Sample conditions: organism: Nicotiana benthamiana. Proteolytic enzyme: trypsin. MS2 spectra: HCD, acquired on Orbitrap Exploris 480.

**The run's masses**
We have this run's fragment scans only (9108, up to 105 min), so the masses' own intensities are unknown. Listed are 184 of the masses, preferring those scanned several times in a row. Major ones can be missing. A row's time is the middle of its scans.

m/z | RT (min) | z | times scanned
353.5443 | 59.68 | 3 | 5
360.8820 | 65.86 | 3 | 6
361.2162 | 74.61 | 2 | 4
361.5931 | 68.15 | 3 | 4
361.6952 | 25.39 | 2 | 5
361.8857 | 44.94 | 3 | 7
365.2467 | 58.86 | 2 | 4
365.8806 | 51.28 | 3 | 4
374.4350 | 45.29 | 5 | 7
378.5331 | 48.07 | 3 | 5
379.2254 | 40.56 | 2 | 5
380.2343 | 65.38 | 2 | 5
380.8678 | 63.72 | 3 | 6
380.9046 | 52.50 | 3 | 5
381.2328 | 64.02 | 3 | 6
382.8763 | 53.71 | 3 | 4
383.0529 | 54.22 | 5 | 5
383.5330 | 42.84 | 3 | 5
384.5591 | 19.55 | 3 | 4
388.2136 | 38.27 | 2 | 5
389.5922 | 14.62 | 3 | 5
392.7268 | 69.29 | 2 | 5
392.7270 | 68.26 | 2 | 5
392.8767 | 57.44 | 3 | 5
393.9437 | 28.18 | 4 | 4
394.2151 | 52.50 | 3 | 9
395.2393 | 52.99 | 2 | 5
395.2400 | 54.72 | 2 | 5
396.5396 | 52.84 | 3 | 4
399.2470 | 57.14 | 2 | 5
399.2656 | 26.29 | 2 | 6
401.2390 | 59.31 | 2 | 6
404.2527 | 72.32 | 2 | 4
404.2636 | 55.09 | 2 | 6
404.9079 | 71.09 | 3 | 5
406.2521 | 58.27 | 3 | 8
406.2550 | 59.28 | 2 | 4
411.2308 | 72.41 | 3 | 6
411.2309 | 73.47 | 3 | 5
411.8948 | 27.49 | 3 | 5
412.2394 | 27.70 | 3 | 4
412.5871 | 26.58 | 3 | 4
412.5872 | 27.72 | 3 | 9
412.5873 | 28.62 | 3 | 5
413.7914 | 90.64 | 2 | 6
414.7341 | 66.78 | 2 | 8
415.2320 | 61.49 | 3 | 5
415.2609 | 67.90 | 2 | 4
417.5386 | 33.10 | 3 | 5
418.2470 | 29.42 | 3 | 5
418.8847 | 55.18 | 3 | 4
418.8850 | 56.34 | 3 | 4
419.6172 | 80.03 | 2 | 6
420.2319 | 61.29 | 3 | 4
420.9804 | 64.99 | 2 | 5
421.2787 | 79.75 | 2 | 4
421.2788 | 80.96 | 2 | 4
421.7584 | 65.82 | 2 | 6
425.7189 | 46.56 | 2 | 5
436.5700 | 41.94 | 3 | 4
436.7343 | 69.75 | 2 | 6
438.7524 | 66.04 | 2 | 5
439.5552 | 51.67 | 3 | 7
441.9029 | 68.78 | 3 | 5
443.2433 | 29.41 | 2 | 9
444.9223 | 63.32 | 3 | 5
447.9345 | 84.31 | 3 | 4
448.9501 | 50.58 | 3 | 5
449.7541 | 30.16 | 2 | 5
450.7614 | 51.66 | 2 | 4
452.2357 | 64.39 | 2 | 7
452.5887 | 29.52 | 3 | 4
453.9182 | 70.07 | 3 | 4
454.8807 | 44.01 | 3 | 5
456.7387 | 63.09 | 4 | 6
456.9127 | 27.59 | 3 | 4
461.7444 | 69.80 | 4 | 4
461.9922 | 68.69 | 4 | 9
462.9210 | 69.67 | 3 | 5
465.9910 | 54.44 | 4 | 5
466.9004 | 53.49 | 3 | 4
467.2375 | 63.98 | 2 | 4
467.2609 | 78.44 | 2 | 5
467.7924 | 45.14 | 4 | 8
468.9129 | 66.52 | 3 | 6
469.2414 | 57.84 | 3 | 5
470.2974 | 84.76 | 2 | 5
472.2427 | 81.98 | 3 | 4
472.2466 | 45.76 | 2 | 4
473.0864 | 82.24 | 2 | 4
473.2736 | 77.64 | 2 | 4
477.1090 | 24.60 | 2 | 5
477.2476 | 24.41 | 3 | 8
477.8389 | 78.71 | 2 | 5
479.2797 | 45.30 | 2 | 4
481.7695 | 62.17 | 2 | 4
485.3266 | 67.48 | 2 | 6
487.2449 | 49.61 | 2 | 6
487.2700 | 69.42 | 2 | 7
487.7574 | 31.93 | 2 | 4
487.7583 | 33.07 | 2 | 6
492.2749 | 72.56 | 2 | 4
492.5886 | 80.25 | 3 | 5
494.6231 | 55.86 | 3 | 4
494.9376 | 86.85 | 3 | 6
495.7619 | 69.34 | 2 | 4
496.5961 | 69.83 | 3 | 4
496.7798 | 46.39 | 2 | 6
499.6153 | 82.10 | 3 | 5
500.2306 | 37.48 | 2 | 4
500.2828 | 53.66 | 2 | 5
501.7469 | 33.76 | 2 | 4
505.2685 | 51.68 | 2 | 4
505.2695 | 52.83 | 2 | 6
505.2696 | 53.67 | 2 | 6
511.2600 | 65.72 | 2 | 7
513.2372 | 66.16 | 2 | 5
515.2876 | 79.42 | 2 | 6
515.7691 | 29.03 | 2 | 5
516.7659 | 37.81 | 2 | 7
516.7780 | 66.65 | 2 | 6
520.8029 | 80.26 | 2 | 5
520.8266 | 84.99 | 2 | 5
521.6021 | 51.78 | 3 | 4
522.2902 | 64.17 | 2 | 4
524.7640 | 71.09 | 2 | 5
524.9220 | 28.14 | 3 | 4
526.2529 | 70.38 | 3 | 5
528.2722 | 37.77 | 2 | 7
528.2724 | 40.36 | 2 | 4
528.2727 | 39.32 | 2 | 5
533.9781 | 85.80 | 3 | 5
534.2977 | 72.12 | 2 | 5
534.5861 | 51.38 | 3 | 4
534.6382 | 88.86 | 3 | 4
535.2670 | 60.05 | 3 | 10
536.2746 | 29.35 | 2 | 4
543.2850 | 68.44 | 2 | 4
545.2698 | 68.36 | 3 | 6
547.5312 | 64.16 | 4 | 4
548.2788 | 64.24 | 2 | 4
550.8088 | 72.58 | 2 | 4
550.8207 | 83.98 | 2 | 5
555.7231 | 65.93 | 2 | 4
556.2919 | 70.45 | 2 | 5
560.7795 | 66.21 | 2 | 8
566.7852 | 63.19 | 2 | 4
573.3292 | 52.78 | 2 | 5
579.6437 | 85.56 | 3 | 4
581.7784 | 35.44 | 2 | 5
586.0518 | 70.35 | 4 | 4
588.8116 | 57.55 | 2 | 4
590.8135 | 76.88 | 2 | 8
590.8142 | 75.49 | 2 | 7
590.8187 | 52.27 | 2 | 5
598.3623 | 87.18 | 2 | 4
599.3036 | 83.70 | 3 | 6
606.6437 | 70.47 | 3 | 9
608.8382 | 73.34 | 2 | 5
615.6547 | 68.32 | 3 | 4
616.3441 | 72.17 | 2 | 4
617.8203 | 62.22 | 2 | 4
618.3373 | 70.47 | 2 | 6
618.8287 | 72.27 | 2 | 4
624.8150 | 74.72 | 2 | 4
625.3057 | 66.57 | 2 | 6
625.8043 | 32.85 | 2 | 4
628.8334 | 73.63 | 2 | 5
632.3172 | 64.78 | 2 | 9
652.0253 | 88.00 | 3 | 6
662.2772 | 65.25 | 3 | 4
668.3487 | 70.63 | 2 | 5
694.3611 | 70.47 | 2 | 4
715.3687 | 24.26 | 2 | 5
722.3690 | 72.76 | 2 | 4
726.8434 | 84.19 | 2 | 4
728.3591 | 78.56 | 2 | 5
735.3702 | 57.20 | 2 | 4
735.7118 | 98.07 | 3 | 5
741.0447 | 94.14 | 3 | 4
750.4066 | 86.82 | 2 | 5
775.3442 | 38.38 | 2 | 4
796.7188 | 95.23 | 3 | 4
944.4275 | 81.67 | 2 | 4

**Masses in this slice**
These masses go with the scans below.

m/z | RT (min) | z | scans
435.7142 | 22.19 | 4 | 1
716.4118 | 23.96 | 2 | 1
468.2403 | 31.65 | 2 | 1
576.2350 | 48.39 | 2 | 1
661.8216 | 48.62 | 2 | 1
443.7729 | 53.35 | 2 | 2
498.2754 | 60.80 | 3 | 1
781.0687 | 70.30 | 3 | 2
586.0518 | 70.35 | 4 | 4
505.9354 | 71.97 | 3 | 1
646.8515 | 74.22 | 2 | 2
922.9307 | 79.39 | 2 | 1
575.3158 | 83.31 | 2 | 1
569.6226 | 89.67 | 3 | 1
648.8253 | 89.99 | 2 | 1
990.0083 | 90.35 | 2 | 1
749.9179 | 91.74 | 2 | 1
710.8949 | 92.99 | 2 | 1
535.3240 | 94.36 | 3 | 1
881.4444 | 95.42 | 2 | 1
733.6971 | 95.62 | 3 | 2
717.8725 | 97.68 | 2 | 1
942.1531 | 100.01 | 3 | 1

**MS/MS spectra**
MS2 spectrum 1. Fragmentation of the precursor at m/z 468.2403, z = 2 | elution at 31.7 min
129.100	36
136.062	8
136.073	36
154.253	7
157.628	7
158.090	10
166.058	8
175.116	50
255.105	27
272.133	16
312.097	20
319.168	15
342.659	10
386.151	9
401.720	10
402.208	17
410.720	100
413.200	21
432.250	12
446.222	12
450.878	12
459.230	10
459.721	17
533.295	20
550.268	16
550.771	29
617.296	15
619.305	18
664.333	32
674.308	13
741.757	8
Sequence: DRMTLGSR
Reliability: 99%
Fragment annotation:
| m/z | ion |
|---|---|
| 175.12 | y1 +R |
| 319.17 | y3 +GS |
| 432.25 | y4 +L |
| 533.30 | y5 +T |
| 664.33 | y6 +M |
| 410.72 | y7^2+ +R |
| 272.13 | b2 +DR |
| 617.30 | b5 +MTL |
| 158.09 | y1-17 |
| 402.21 | y7-17^2+ |
| 255.11 | b2-17 |
| 459.23 | prec-18^2+ |
| 459.72 | prec-17^2+ |

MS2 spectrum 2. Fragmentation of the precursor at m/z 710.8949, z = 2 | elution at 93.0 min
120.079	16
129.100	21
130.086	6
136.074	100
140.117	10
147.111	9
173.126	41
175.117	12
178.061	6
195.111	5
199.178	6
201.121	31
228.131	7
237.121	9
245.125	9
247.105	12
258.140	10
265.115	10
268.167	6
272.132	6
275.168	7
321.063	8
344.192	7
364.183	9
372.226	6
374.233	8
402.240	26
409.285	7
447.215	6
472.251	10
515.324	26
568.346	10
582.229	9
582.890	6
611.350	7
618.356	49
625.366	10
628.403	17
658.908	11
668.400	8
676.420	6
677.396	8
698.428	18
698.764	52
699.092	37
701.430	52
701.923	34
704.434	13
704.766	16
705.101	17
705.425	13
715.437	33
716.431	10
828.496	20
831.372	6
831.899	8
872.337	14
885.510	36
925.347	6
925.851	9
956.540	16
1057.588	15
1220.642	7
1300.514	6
Sequence: SLYTAGPLPFVQK
Reliability: 99%
Fragment annotation:
| m/z | ion |
|---|---|
| 147.11 | y1 +K |
| 275.17 | y2 +Q |
| 374.23 | y3 +V |
| 618.36 | y5 +PF |
| 828.50 | y7 +PL |
| 885.51 | y8 +G |
| 956.54 | y9 +A |
| 1057.59 | y10 +T |
| 1220.64 | y11 +Y |
| 201.12 | b2 +SL |
| 364.18 | b3 +Y |
| 129.10 | y1-18 |
| 130.09 | y1-17 |
| 258.14 | y2-17 |
| 447.22 | b4-18 |
| 173.13 | a2 |
| 344.19 | int(PFV) |
| 472.25 | int(PFVQ) |
| 120.08 | F immonium |
| 136.07 | Y immonium |

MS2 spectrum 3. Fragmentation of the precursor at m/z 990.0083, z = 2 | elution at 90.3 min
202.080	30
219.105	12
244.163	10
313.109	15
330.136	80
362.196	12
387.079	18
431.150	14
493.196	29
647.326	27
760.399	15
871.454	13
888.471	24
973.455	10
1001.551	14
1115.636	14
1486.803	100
Sequence: SNQYPSTSLIQIEGVNTK
Reliability: 90%
Fragment annotation:
| m/z | ion |
|---|---|
| 362.20 | y3 +NTK |
| 647.33 | y6 +EGV |
| 760.40 | y7 +I |
| 888.47 | y8 +Q |
| 1001.55 | y9 +I |
| 1486.80 | y14 |
| 202.08 | b2 +SN |
| 330.14 | b3 +Q |
| 493.20 | b4 +Y |
| 871.45 | y8-17 |
| 313.11 | b3-17 |

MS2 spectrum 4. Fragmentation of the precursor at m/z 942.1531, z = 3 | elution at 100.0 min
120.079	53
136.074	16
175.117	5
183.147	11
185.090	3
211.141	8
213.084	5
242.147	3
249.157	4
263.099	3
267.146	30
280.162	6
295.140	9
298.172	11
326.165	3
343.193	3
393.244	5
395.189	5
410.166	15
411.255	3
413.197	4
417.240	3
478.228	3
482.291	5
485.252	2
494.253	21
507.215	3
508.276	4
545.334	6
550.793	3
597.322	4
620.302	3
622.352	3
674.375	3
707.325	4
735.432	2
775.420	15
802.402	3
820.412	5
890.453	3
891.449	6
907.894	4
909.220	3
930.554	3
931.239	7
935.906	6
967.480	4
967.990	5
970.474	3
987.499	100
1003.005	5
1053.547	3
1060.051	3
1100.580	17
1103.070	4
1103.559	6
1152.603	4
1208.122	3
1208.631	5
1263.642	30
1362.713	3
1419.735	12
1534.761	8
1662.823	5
Sequence: FFDPLSLAGTLQDGVYIPDTEKLER
Reliability: 99%
Fragment annotation:
| m/z | ion |
|---|---|
| 175.12 | y1 +R |
| 417.24 | y3 +LE |
| 545.33 | y4 +K |
| 674.38 | y5 +E |
| 775.42 | y6 +T |
| 890.45 | y7 +D |
| 987.50 | y8 +P |
| 494.25 | y8^2+ |
| 1100.58 | y9 +I |
| 550.79 | y9^2+ |
| 1263.64 | y10 +Y |
| 1362.71 | y11 +V |
| 1419.74 | y12 +G |
| 1534.76 | y13 +D |
| 1662.82 | y14 +Q |
| 967.48 | y17^2+ +GTL |
| 1003.01 | y18^2+ +A |
| 1103.07 | y20^2+ +SL |
| 1208.12 | y22^2+ +PL |
| 295.14 | b2 +FF |
| 410.17 | b3 +D |
| 507.22 | b4 +P |
| 620.30 | b5 +L |
| 707.33 | b6 +S |
| 820.41 | b7 +L |
| 891.45 | b8 +A |
| 970.47 | y8-17 |
| 485.25 | y8-18^2+ |
| 802.40 | b7-18 |
| 267.15 | a2 |
| 183.15 | int(PL-28) |
| 185.09 | int(DP-28) |
| 211.14 | int(PL) |
| 213.08 | int(DP) |
| 242.15 | int(LQ) |
| 263.10 | int(FD) |
| 280.16 | int(PLS-18) |
| 298.17 | int(PLS) |
| 326.17 | int(DPL) |
| 343.19 | int(TLQ) |
| 411.26 | int(PLSL) |
| 413.20 | int(DPLS) |
| 482.29 | int(PLSLA) |
| 120.08 | F immonium |
| 136.07 | Y immonium |
| 967.99 | y17^2+ M+1 |
| 1208.63 | y22^2+ M+1 |

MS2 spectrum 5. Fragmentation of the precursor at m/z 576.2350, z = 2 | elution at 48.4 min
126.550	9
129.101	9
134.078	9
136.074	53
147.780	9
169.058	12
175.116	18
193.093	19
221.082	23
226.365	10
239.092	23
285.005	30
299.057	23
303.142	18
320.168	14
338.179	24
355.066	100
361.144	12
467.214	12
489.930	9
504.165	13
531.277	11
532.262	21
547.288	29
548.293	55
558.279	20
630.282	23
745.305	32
Sequence: EGGYDYEYR
Reliability: 80%
Fragment annotation:
| m/z | ion |
|---|---|
| 175.12 | y1 +R |
| 338.18 | y2 +Y |
| 630.28 | y4 +YE |
| 745.31 | y5 +D |
| 169.06 | b2-18 |
| 504.17 | b5-18 |
| 136.07 | Y immonium |

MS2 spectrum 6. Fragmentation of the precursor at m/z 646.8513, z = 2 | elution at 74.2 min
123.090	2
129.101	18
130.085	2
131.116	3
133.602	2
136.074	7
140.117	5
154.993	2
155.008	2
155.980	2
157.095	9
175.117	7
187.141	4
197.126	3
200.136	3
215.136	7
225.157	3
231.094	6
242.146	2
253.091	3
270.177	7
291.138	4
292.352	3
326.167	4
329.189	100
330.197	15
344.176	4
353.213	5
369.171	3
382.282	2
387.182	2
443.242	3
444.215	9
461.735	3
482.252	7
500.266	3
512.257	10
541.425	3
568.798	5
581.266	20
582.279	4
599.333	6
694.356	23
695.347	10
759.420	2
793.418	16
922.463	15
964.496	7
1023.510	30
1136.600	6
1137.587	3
Sequence: GVITEVIHDPGR
Reliability: 99%
Fragment annotation:
| m/z | ion |
|---|---|
| 175.12 | y1 +R |
| 329.19 | y3 +PG |
| 444.22 | y4 +D |
| 581.27 | y5 +H |
| 694.36 | y6 +I |
| 793.42 | y7 +V |
| 922.46 | y8 +E |
| 461.74 | y8^2+ |
| 1023.51 | y9 +T |
| 512.26 | y9^2+ |
| 1136.60 | y10 +I |
| 568.80 | y10^2+ |
| 157.10 | b2 +GV |
| 270.18 | b3 +I |
| 500.27 | b5 +TE |
| 599.33 | b6 +V |
| 964.50 | b9 +IHD |
| 353.21 | b4-18 |
| 482.25 | b5-18 |
| 129.10 | a2 |
| 187.14 | int(IT-28) |
| 197.13 | int(IT-18) |
| 215.14 | int(IT) |
| 231.09 | int(TE) |
| 253.09 | int(HD) |
| 326.17 | int(ITE-18) |
| 344.18 | int(ITE) |
| 443.24 | int(VITE) |

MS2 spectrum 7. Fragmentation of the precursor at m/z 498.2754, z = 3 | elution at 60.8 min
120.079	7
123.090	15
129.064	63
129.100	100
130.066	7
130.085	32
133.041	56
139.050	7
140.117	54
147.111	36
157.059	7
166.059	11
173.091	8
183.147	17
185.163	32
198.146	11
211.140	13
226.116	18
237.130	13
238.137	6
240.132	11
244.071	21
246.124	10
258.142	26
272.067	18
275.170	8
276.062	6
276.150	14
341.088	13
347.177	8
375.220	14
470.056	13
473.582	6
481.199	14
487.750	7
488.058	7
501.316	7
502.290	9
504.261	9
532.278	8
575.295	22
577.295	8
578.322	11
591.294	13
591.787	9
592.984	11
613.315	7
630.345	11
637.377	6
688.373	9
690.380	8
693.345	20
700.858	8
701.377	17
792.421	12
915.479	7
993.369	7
Sequence: VIVHEDVAQNLQK
Reliability: 99%
Fragment annotation:
| m/z | ion |
|---|---|
| 147.11 | y1 +K |
| 275.17 | y2 +Q |
| 502.29 | y4 +NL |
| 630.35 | y5 +Q |
| 701.38 | y6 +A |
| 915.48 | y8 +DV |
| 591.29 | y10^2+ +HE |
| 578.32 | b5 |
| 693.35 | b6 +D |
| 347.18 | b6^2+ |
| 792.42 | b7 +V |
| 129.10 | y1-18 |
| 130.09 | y1-17 |
| 258.14 | y2-17 |
| 613.32 | y5-17 |
| 688.37 | y12-18^2+ |
| 487.75 | b9-17^2+ |
| 185.16 | a2 |
| 481.20 | int(VHED) |

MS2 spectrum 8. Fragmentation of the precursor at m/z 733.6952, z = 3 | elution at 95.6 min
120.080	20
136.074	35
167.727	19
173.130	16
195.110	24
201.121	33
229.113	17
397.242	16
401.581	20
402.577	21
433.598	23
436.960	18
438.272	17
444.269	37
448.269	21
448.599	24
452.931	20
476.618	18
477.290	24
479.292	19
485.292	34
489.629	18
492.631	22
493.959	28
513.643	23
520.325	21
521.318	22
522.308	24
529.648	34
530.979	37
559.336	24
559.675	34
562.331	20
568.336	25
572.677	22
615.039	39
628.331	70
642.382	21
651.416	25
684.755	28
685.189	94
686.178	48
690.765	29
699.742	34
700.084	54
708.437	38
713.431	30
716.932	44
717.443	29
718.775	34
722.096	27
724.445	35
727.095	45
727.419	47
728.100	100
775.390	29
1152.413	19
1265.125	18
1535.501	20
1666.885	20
Sequence: none found

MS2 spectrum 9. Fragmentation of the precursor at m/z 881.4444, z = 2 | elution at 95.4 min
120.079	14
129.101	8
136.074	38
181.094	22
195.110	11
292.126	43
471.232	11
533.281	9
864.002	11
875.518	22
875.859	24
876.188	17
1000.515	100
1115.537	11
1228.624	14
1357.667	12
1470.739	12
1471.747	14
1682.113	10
Sequence: YQLELDPQLEAMVGR
Reliability: 90%
Fragment annotation:
| m/z | ion |
|---|---|
| 533.28 | y5 |
| 1000.52 | y9 |
| 1115.54 | y10 +D |
| 1228.62 | y11 +L |
| 1357.67 | y12 +E |
| 1470.74 | y13 +L |
| 292.13 | b2 +YQ |
| 136.07 | Y immonium |
| 1471.75 | y13 M+1 |

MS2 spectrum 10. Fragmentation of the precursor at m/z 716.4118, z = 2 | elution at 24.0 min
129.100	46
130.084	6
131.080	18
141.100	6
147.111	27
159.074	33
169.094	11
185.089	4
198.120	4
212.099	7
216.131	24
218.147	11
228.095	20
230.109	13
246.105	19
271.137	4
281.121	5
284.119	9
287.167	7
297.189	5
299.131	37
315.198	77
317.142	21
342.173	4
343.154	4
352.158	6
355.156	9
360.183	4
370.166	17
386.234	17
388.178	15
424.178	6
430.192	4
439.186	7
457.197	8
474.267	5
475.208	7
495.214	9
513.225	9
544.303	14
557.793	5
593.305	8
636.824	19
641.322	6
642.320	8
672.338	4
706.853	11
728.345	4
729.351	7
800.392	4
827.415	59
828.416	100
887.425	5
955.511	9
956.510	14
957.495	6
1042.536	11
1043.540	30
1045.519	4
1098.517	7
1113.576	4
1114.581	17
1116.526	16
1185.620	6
Sequence: no peptide assigned

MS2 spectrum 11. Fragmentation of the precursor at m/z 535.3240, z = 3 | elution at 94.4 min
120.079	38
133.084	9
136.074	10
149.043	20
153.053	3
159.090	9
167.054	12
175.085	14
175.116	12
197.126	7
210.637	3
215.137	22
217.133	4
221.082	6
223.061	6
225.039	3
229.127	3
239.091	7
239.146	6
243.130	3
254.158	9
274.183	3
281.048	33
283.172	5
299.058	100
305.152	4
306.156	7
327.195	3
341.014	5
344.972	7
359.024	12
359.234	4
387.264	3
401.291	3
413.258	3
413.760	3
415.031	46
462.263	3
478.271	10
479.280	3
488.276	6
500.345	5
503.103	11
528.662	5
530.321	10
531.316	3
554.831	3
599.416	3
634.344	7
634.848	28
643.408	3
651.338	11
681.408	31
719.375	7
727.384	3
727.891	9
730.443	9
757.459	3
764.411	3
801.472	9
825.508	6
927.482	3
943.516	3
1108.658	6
Sequence: ELPRPPIASLELIR
Reliability: 99%
Fragment annotation:
| m/z | ion |
|---|---|
| 175.12 | y1 +R |
| 530.32 | y4 +ELI |
| 643.41 | y5 +L |
| 730.44 | y6 +S |
| 801.47 | y7 +A |
| 1108.66 | y10 +PPI |
| 554.83 | y10^2+ |
| 681.41 | y12^2+ +PR |
| 243.13 | b2 +EL |
| 478.27 | b4-18 |
| 943.52 | b9-18 |
| 215.14 | a2 |

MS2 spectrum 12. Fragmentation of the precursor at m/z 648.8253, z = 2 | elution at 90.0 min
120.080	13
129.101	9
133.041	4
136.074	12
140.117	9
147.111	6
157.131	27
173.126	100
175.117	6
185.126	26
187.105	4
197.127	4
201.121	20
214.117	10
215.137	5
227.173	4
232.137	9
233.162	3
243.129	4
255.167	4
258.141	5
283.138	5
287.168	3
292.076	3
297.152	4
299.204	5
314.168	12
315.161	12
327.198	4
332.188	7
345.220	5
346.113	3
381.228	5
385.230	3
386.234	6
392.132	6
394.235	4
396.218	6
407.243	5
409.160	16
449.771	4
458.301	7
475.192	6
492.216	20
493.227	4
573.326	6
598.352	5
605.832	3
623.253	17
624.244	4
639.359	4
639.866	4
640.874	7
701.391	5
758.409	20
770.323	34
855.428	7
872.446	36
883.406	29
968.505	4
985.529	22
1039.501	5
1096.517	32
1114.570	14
Sequence: SIGGVIFMC[+57.0215]NAK
Reliability: 99%
Fragment annotation:
| m/z | ion |
|---|---|
| 147.11 | y1 +K |
| 332.19 | y3 +NA |
| 492.22 | y4 +C[+57.0215] |
| 623.25 | y5 +M |
| 770.32 | y6 +F |
| 883.41 | y7 +I |
| 1039.50 | y9 +GV |
| 1096.52 | y10 +G |
| 201.12 | b2 +SI |
| 258.14 | b3 +G |
| 315.16 | b4 +G |
| 129.10 | y1-18 |
| 475.19 | y4-17 |
| 297.15 | b4-18 |
| 396.22 | b5-18 |
| 173.13 | a2 |
| 287.17 | a4 |
| 214.12 | int(GGV) |
| 292.08 | int(MC[+57.0215]) |
| 327.20 | int(IGGV) |
| 346.11 | int(C[+57.0215]NA) |
| 120.08 | F immonium |
| 133.04 | C(cam) immonium |

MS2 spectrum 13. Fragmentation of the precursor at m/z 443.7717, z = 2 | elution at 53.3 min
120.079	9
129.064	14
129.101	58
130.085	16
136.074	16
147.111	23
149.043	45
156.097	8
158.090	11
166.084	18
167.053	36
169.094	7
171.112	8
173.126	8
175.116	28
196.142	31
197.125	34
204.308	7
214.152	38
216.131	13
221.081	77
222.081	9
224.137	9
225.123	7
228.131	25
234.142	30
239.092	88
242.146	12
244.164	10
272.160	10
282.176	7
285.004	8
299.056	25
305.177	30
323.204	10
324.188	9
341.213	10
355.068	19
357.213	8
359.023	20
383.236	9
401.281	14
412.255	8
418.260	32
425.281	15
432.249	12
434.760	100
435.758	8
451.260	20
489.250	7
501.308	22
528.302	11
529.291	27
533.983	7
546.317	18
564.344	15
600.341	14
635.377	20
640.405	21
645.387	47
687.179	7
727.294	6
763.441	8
Sequence: QIVQLASK
Reliability: 99%
Fragment annotation:
| m/z | ion |
|---|---|
| 147.11 | y1 +K |
| 234.14 | y2 +S |
| 305.18 | y3 +A |
| 418.26 | y4 +L |
| 546.32 | y5 +Q |
| 645.39 | y6 +V |
| 242.15 | b2 +QI |
| 341.21 | b3 +V |
| 129.10 | y1-18 |
| 130.09 | y1-17 |
| 216.13 | y2-18 |
| 528.30 | y5-18 |
| 529.29 | y5-17 |
| 224.14 | b2-18 |
| 225.12 | b2-17 |
| 323.20 | b3-18 |
| 324.19 | b3-17 |
| 451.26 | b4-18 |
| 564.34 | b5-18 |
| 635.38 | b6-18 |
| 214.15 | a2 |
| 434.76 | prec-18^2+ |

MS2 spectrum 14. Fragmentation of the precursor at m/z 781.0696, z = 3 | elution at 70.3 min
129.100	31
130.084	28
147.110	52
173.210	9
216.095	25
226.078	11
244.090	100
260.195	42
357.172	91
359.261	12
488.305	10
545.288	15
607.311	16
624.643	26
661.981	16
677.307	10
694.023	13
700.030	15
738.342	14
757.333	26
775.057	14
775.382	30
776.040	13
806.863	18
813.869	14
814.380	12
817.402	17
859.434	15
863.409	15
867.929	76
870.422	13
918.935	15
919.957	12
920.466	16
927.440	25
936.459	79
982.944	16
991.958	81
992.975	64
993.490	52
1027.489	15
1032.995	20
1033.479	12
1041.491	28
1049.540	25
Sequence: NELLHTSGHAHREELEEVLK
Reliability: 90%
Fragment annotation:
| m/z | ion |
|---|---|
| 147.11 | y1 +K |
| 260.20 | y2 +L |
| 359.26 | y3 +V |
| 488.31 | y4 +E |
| 817.40 | y14^2+ |
| 867.93 | y15^2+ +T |
| 936.46 | y16^2+ +H |
| 1049.54 | y18^2+ +LL |
| 700.03 | y18^3+ |
| 244.09 | b2 +NE |
| 357.17 | b3 +L |
| 607.31 | b5 +LH |
| 927.44 | b16^2+ |
| 991.96 | b17^2+ +E |
| 1041.49 | b18^2+ +V |
| 129.10 | y1-18 |
| 130.08 | y1-17 |
| 226.08 | b2-18 |
| 982.94 | b17-18^2+ |
| 216.10 | a2 |
| 775.06 | prec-18^3+ |
| 775.38 | prec-17^3+ |

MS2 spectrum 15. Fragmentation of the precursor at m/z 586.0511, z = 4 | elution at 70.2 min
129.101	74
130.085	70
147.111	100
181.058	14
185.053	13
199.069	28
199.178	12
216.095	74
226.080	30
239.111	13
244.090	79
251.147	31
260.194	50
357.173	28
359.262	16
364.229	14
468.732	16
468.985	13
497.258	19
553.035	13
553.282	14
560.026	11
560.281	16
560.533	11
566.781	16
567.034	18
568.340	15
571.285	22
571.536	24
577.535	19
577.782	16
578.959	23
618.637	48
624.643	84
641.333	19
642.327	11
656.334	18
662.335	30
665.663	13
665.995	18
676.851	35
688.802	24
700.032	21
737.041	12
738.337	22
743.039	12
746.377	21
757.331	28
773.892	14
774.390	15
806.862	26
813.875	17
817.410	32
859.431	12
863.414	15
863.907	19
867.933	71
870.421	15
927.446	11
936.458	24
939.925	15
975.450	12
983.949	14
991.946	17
Same neutral mass as scan 14, in a different charge state and at about the same time. Recurring here: that scan's b16^2+, y1, y2, y3, y14^2+, y15^2+, y16^2+ and y18^3+.
Sequence: NELLHTSGHAHREELEEVLK
Reliability: 99%
Fragment annotation:
| m/z | ion |
|---|---|
| 147.11 | y1 +K |
| 260.19 | y2 +L |
| 359.26 | y3 +V |
| 641.33 | y10^2+ |
| 676.85 | y11^2+ +A |
| 497.26 | y12^3+ +H |
| 773.89 | y13^2+ +G |
| 817.41 | y14^2+ +S |
| 867.93 | y15^2+ +T |
| 578.96 | y15^3+ |
| 936.46 | y16^2+ +H |
| 624.64 | y16^3+ |
| 662.34 | y17^3+ +L |
| 700.03 | y18^3+ +L |
| 743.04 | y19^3+ +E |
| 244.09 | b2 +NE |
| 357.17 | b3 +L |
| 927.45 | b16^2+ |
| 129.10 | y1-18 |
| 130.09 | y1-17 |
| 226.08 | b2-18 |
| 216.10 | a2 |
| 239.11 | int(HT) |
| 251.15 | int(LH) |
| 364.23 | int(LLH) |
| 774.39 | y13^2+ M+1 |

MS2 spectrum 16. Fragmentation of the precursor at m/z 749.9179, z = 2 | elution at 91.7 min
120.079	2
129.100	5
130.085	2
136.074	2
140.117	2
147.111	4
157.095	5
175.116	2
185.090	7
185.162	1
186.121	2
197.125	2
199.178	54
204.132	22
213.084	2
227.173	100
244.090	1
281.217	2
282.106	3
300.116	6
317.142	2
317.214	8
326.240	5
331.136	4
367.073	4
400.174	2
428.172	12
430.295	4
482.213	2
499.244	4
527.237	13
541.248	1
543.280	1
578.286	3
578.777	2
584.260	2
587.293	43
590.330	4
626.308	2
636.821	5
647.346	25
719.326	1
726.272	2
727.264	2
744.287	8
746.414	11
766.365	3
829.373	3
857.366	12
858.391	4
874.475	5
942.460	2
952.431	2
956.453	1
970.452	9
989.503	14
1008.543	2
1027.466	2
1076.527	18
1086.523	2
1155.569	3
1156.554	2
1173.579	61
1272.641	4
Sequence: LLVPSDQVGC[+57.0215]IIGK
Reliability: 99%
Fragment annotation:
| m/z | ion |
|---|---|
| 147.11 | y1 +K |
| 204.13 | y2 +G |
| 317.21 | y3 +I |
| 430.30 | y4 +I |
| 590.33 | y5 +C[+57.0215] |
| 647.35 | y6 +G |
| 746.41 | y7 +V |
| 874.48 | y8 +Q |
| 989.50 | y9 +D |
| 1076.53 | y10 +S |
| 1173.58 | y11 +P |
| 587.29 | y11^2+ |
| 1272.64 | y12 +V |
| 636.82 | y12^2+ |
| 227.17 | b2 +LL |
| 326.24 | b3 +V |
| 129.10 | y1-18 |
| 130.09 | y1-17 |
| 186.12 | y2-18 |
| 1155.57 | y11-18 |
| 1156.55 | y11-17 |
| 578.29 | y11-18^2+ |
| 578.78 | y11-17^2+ |
| 199.18 | a2 |
| 157.10 | int(VG) |
| 185.09 | int(PS) |
| 197.13 | int(VP) |
| 244.09 | int(DQ) |
| 282.11 | int(PSD-18) |
| 300.12 | int(PSD) |
| 400.17 | int(DQVG) |
| 428.17 | int(PSDQ) |
| 527.24 | int(PSDQV) |
| 584.26 | int(PSDQVG) |

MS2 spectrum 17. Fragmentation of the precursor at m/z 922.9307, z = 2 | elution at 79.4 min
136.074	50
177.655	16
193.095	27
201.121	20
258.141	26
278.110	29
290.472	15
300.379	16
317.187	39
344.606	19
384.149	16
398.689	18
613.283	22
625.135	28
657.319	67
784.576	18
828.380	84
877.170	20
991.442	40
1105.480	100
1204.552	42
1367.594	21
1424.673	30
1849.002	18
Sequence: SLGYGYVNYGNPQDAAR
Reliability: 99%
Fragment annotation:
| m/z | ion |
|---|---|
| 317.19 | y3 +AAR |
| 657.32 | y6 +PQD |
| 828.38 | y8 +GN |
| 991.44 | y9 +Y |
| 1105.48 | y10 +N |
| 1204.55 | y11 +V |
| 1367.59 | y12 +Y |
| 201.12 | b2 +SL |
| 258.14 | b3 +G |
| 278.11 | int(NY) |
| 384.15 | int(YGY) |
| 136.07 | Y immonium |

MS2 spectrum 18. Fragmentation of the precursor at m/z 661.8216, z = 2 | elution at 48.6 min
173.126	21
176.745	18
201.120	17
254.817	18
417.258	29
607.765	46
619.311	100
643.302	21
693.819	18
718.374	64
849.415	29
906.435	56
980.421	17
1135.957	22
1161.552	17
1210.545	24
Sequence: LSSEGMVGQTSAR
Reliability: 90%
Fragment annotation:
| m/z | ion |
|---|---|
| 619.31 | y6 |
| 718.37 | y7 +V |
| 849.42 | y8 +M |
| 906.44 | y9 +G |
| 201.12 | b2 +LS |
| 173.13 | a2 |

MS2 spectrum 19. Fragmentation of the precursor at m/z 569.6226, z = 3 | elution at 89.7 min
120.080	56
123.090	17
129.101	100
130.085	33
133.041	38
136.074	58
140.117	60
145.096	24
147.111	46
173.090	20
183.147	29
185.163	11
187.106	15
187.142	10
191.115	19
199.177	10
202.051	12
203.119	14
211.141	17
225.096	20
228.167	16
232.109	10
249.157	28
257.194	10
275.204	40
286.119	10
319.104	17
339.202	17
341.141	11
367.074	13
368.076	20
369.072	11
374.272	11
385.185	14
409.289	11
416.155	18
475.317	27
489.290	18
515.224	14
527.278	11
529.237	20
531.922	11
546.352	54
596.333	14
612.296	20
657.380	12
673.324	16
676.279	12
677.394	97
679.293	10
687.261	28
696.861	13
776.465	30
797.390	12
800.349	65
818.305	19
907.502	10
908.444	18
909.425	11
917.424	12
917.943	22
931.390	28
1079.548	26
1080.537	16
Sequence: LPSAC[+57.0215]VGDMVMATVKK
Reliability: 90%
Fragment annotation:
| m/z | ion |
|---|---|
| 147.11 | y1 +K |
| 275.20 | y2 +K |
| 374.27 | y3 +V |
| 475.32 | y4 +T |
| 546.35 | y5 +A |
| 677.39 | y6 +M |
| 339.20 | y6^2+ |
| 776.47 | y7 +V |
| 907.50 | y8 +M |
| 1079.55 | y10 +GD |
| 797.39 | y15^2+ |
| 531.92 | y15^3+ |
| 211.14 | b2 +LP |
| 529.24 | b5 +SAC[+57.0215] |
| 800.35 | b8 +VGD |
| 931.39 | b9 +M |
| 129.10 | y1-18 |
| 130.09 | y1-17 |
| 257.19 | y2-18 |
| 183.15 | a2 |
| 319.10 | int(SAC[+57.0215]) |
| 416.16 | int(PSAC[+57.0215]) |
| 515.22 | int(PSAC[+57.0215]V) |
| 133.04 | C(cam) immonium |

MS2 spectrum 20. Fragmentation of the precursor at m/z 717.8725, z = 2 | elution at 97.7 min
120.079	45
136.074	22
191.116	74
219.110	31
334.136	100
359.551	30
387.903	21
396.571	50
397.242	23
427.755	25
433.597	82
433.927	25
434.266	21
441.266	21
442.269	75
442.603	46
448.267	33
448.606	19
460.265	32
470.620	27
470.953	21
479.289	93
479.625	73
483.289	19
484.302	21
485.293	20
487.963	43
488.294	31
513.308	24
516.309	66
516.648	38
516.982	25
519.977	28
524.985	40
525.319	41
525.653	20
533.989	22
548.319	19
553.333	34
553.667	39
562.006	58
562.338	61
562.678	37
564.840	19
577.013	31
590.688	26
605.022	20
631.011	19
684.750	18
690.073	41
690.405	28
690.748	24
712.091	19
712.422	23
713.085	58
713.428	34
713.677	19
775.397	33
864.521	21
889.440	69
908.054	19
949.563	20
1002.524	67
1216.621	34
Sequence: AFDVINSLDVWR
Reliability: 99%
Fragment annotation:
| m/z | ion |
|---|---|
| 460.27 | y3 +VWR |
| 775.40 | y6 +SLD |
| 889.44 | y7 +N |
| 1002.52 | y8 +I |
| 1216.62 | y10 +DV |
| 219.11 | b2 +AF |
| 334.14 | b3 +D |
| 191.12 | a2 |
| 120.08 | F immonium |

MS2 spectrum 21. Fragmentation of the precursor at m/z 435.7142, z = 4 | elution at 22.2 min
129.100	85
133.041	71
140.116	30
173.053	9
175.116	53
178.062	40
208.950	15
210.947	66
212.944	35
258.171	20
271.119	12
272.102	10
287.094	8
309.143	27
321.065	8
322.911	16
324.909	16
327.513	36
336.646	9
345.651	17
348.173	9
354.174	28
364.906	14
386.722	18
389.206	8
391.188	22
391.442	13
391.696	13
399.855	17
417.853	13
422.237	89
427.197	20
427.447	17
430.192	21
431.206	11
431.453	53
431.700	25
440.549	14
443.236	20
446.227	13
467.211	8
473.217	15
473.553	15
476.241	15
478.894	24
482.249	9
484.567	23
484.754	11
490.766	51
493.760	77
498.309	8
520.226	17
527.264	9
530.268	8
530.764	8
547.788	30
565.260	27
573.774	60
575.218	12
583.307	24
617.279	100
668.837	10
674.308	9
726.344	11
Sequence: C[+57.0215]KDGNANHAQEALRR
Reliability: 99%
Fragment annotation:
| m/z | ion |
|---|---|
| 175.12 | y1 +R |
| 258.17 | y4^2+ +ALR |
| 386.72 | y6^2+ +QE |
| 422.24 | y7^2+ +A |
| 490.77 | y8^2+ +H |
| 327.51 | y8^3+ |
| 547.79 | y9^2+ +N |
| 583.31 | y10^2+ +A |
| 389.21 | y10^3+ |
| 668.84 | y12^2+ +GN |
| 446.23 | y12^3+ |
| 726.34 | y13^2+ +D |
| 484.57 | y13^3+ |
| 527.26 | y14^3+ +K |
| 575.22 | b5 |
| 498.31 | y4-17 |
| 482.25 | y8-17^2+ |
| 271.12 | b2-18 |
| 272.10 | b2-17 |
| 133.04 | a1 |
| 431.21 | prec-18^4+ |
| 431.45 | prec-17^4+ |
| 287.09 | int(DGN) |
| 431.70 | prec-17^4+ M+1 |

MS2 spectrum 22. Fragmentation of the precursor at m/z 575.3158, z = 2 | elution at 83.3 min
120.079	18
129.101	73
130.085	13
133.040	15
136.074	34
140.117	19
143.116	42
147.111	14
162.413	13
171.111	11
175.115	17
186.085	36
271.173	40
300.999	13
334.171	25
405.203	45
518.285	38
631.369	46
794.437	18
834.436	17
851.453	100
Sequence: AGGIGYILGNSK
Reliability: 99%
Fragment annotation:
| m/z | ion |
|---|---|
| 147.11 | y1 +K |
| 405.20 | y4 +GNS |
| 518.29 | y5 +L |
| 631.37 | y6 +I |
| 794.44 | y7 +Y |
| 851.45 | y8 +G |
| 186.09 | b3 +AGG |
| 129.10 | y1-18 |
| 130.09 | y1-17 |
| 834.44 | y8-17 |
| 143.12 | int(GI-28) |
| 171.11 | int(GI) |
| 334.17 | int(IGY) |
| 136.07 | Y immonium |

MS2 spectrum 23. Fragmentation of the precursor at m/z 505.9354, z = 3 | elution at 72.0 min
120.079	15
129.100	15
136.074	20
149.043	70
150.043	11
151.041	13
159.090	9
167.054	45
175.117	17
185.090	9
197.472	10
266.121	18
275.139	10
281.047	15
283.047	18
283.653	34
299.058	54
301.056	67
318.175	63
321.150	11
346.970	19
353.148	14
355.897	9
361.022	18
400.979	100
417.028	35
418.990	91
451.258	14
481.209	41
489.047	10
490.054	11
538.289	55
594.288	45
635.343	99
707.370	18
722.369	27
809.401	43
Sequence: SQHQLLSSPSIYR
Reliability: 99%
Fragment annotation:
| m/z | ion |
|---|---|
| 175.12 | y1 +R |
| 451.26 | y3 +IY |
| 538.29 | y4 +S |
| 635.34 | y5 +P |
| 318.18 | y5^2+ |
| 722.37 | y6 +S |
| 809.40 | y7 +S |
| 353.15 | b3 +SQH |
| 481.21 | b4 +Q |
| 594.29 | b5 +L |
| 707.37 | b6 +L |
| 321.15 | y2-17 |
| 136.07 | Y immonium |

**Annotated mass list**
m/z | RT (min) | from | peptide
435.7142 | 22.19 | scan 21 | C[+57.0215]KDGNANHAQEALRR
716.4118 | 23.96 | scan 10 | unknown
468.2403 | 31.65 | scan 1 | DRMTLGSR
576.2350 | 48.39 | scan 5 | EGGYDYEYR (uncertain)
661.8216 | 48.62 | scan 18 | LSSEGMVGQTSAR
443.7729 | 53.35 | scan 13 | QIVQLASK
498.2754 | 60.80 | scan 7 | VIVHEDVAQNLQK
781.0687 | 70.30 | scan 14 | NELLHTSGHAHREELEEVLK
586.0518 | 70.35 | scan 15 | NELLHTSGHAHREELEEVLK
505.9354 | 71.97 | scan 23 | SQHQLLSSPSIYR
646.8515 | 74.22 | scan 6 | GVITEVIHDPGR
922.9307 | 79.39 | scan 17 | SLGYGYVNYGNPQDAAR
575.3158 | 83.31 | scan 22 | AGGIGYILGNSK
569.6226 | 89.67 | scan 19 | LPSAC[+57.0215]VGDMVMATVKK
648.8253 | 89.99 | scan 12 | SIGGVIFMC[+57.0215]NAK
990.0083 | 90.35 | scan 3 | SNQYPSTSLIQIEGVNTK
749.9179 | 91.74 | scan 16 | LLVPSDQVGC[+57.0215]IIGK
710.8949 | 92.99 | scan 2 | SLYTAGPLPFVQK
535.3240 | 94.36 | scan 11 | ELPRPPIASLELIR
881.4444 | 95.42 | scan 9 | YQLELDPQLEAMVGR
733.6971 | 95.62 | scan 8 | unknown
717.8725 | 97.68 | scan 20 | AFDVINSLDVWR
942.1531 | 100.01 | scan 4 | FFDPLSLAGTLQDGVYIPDTEKLER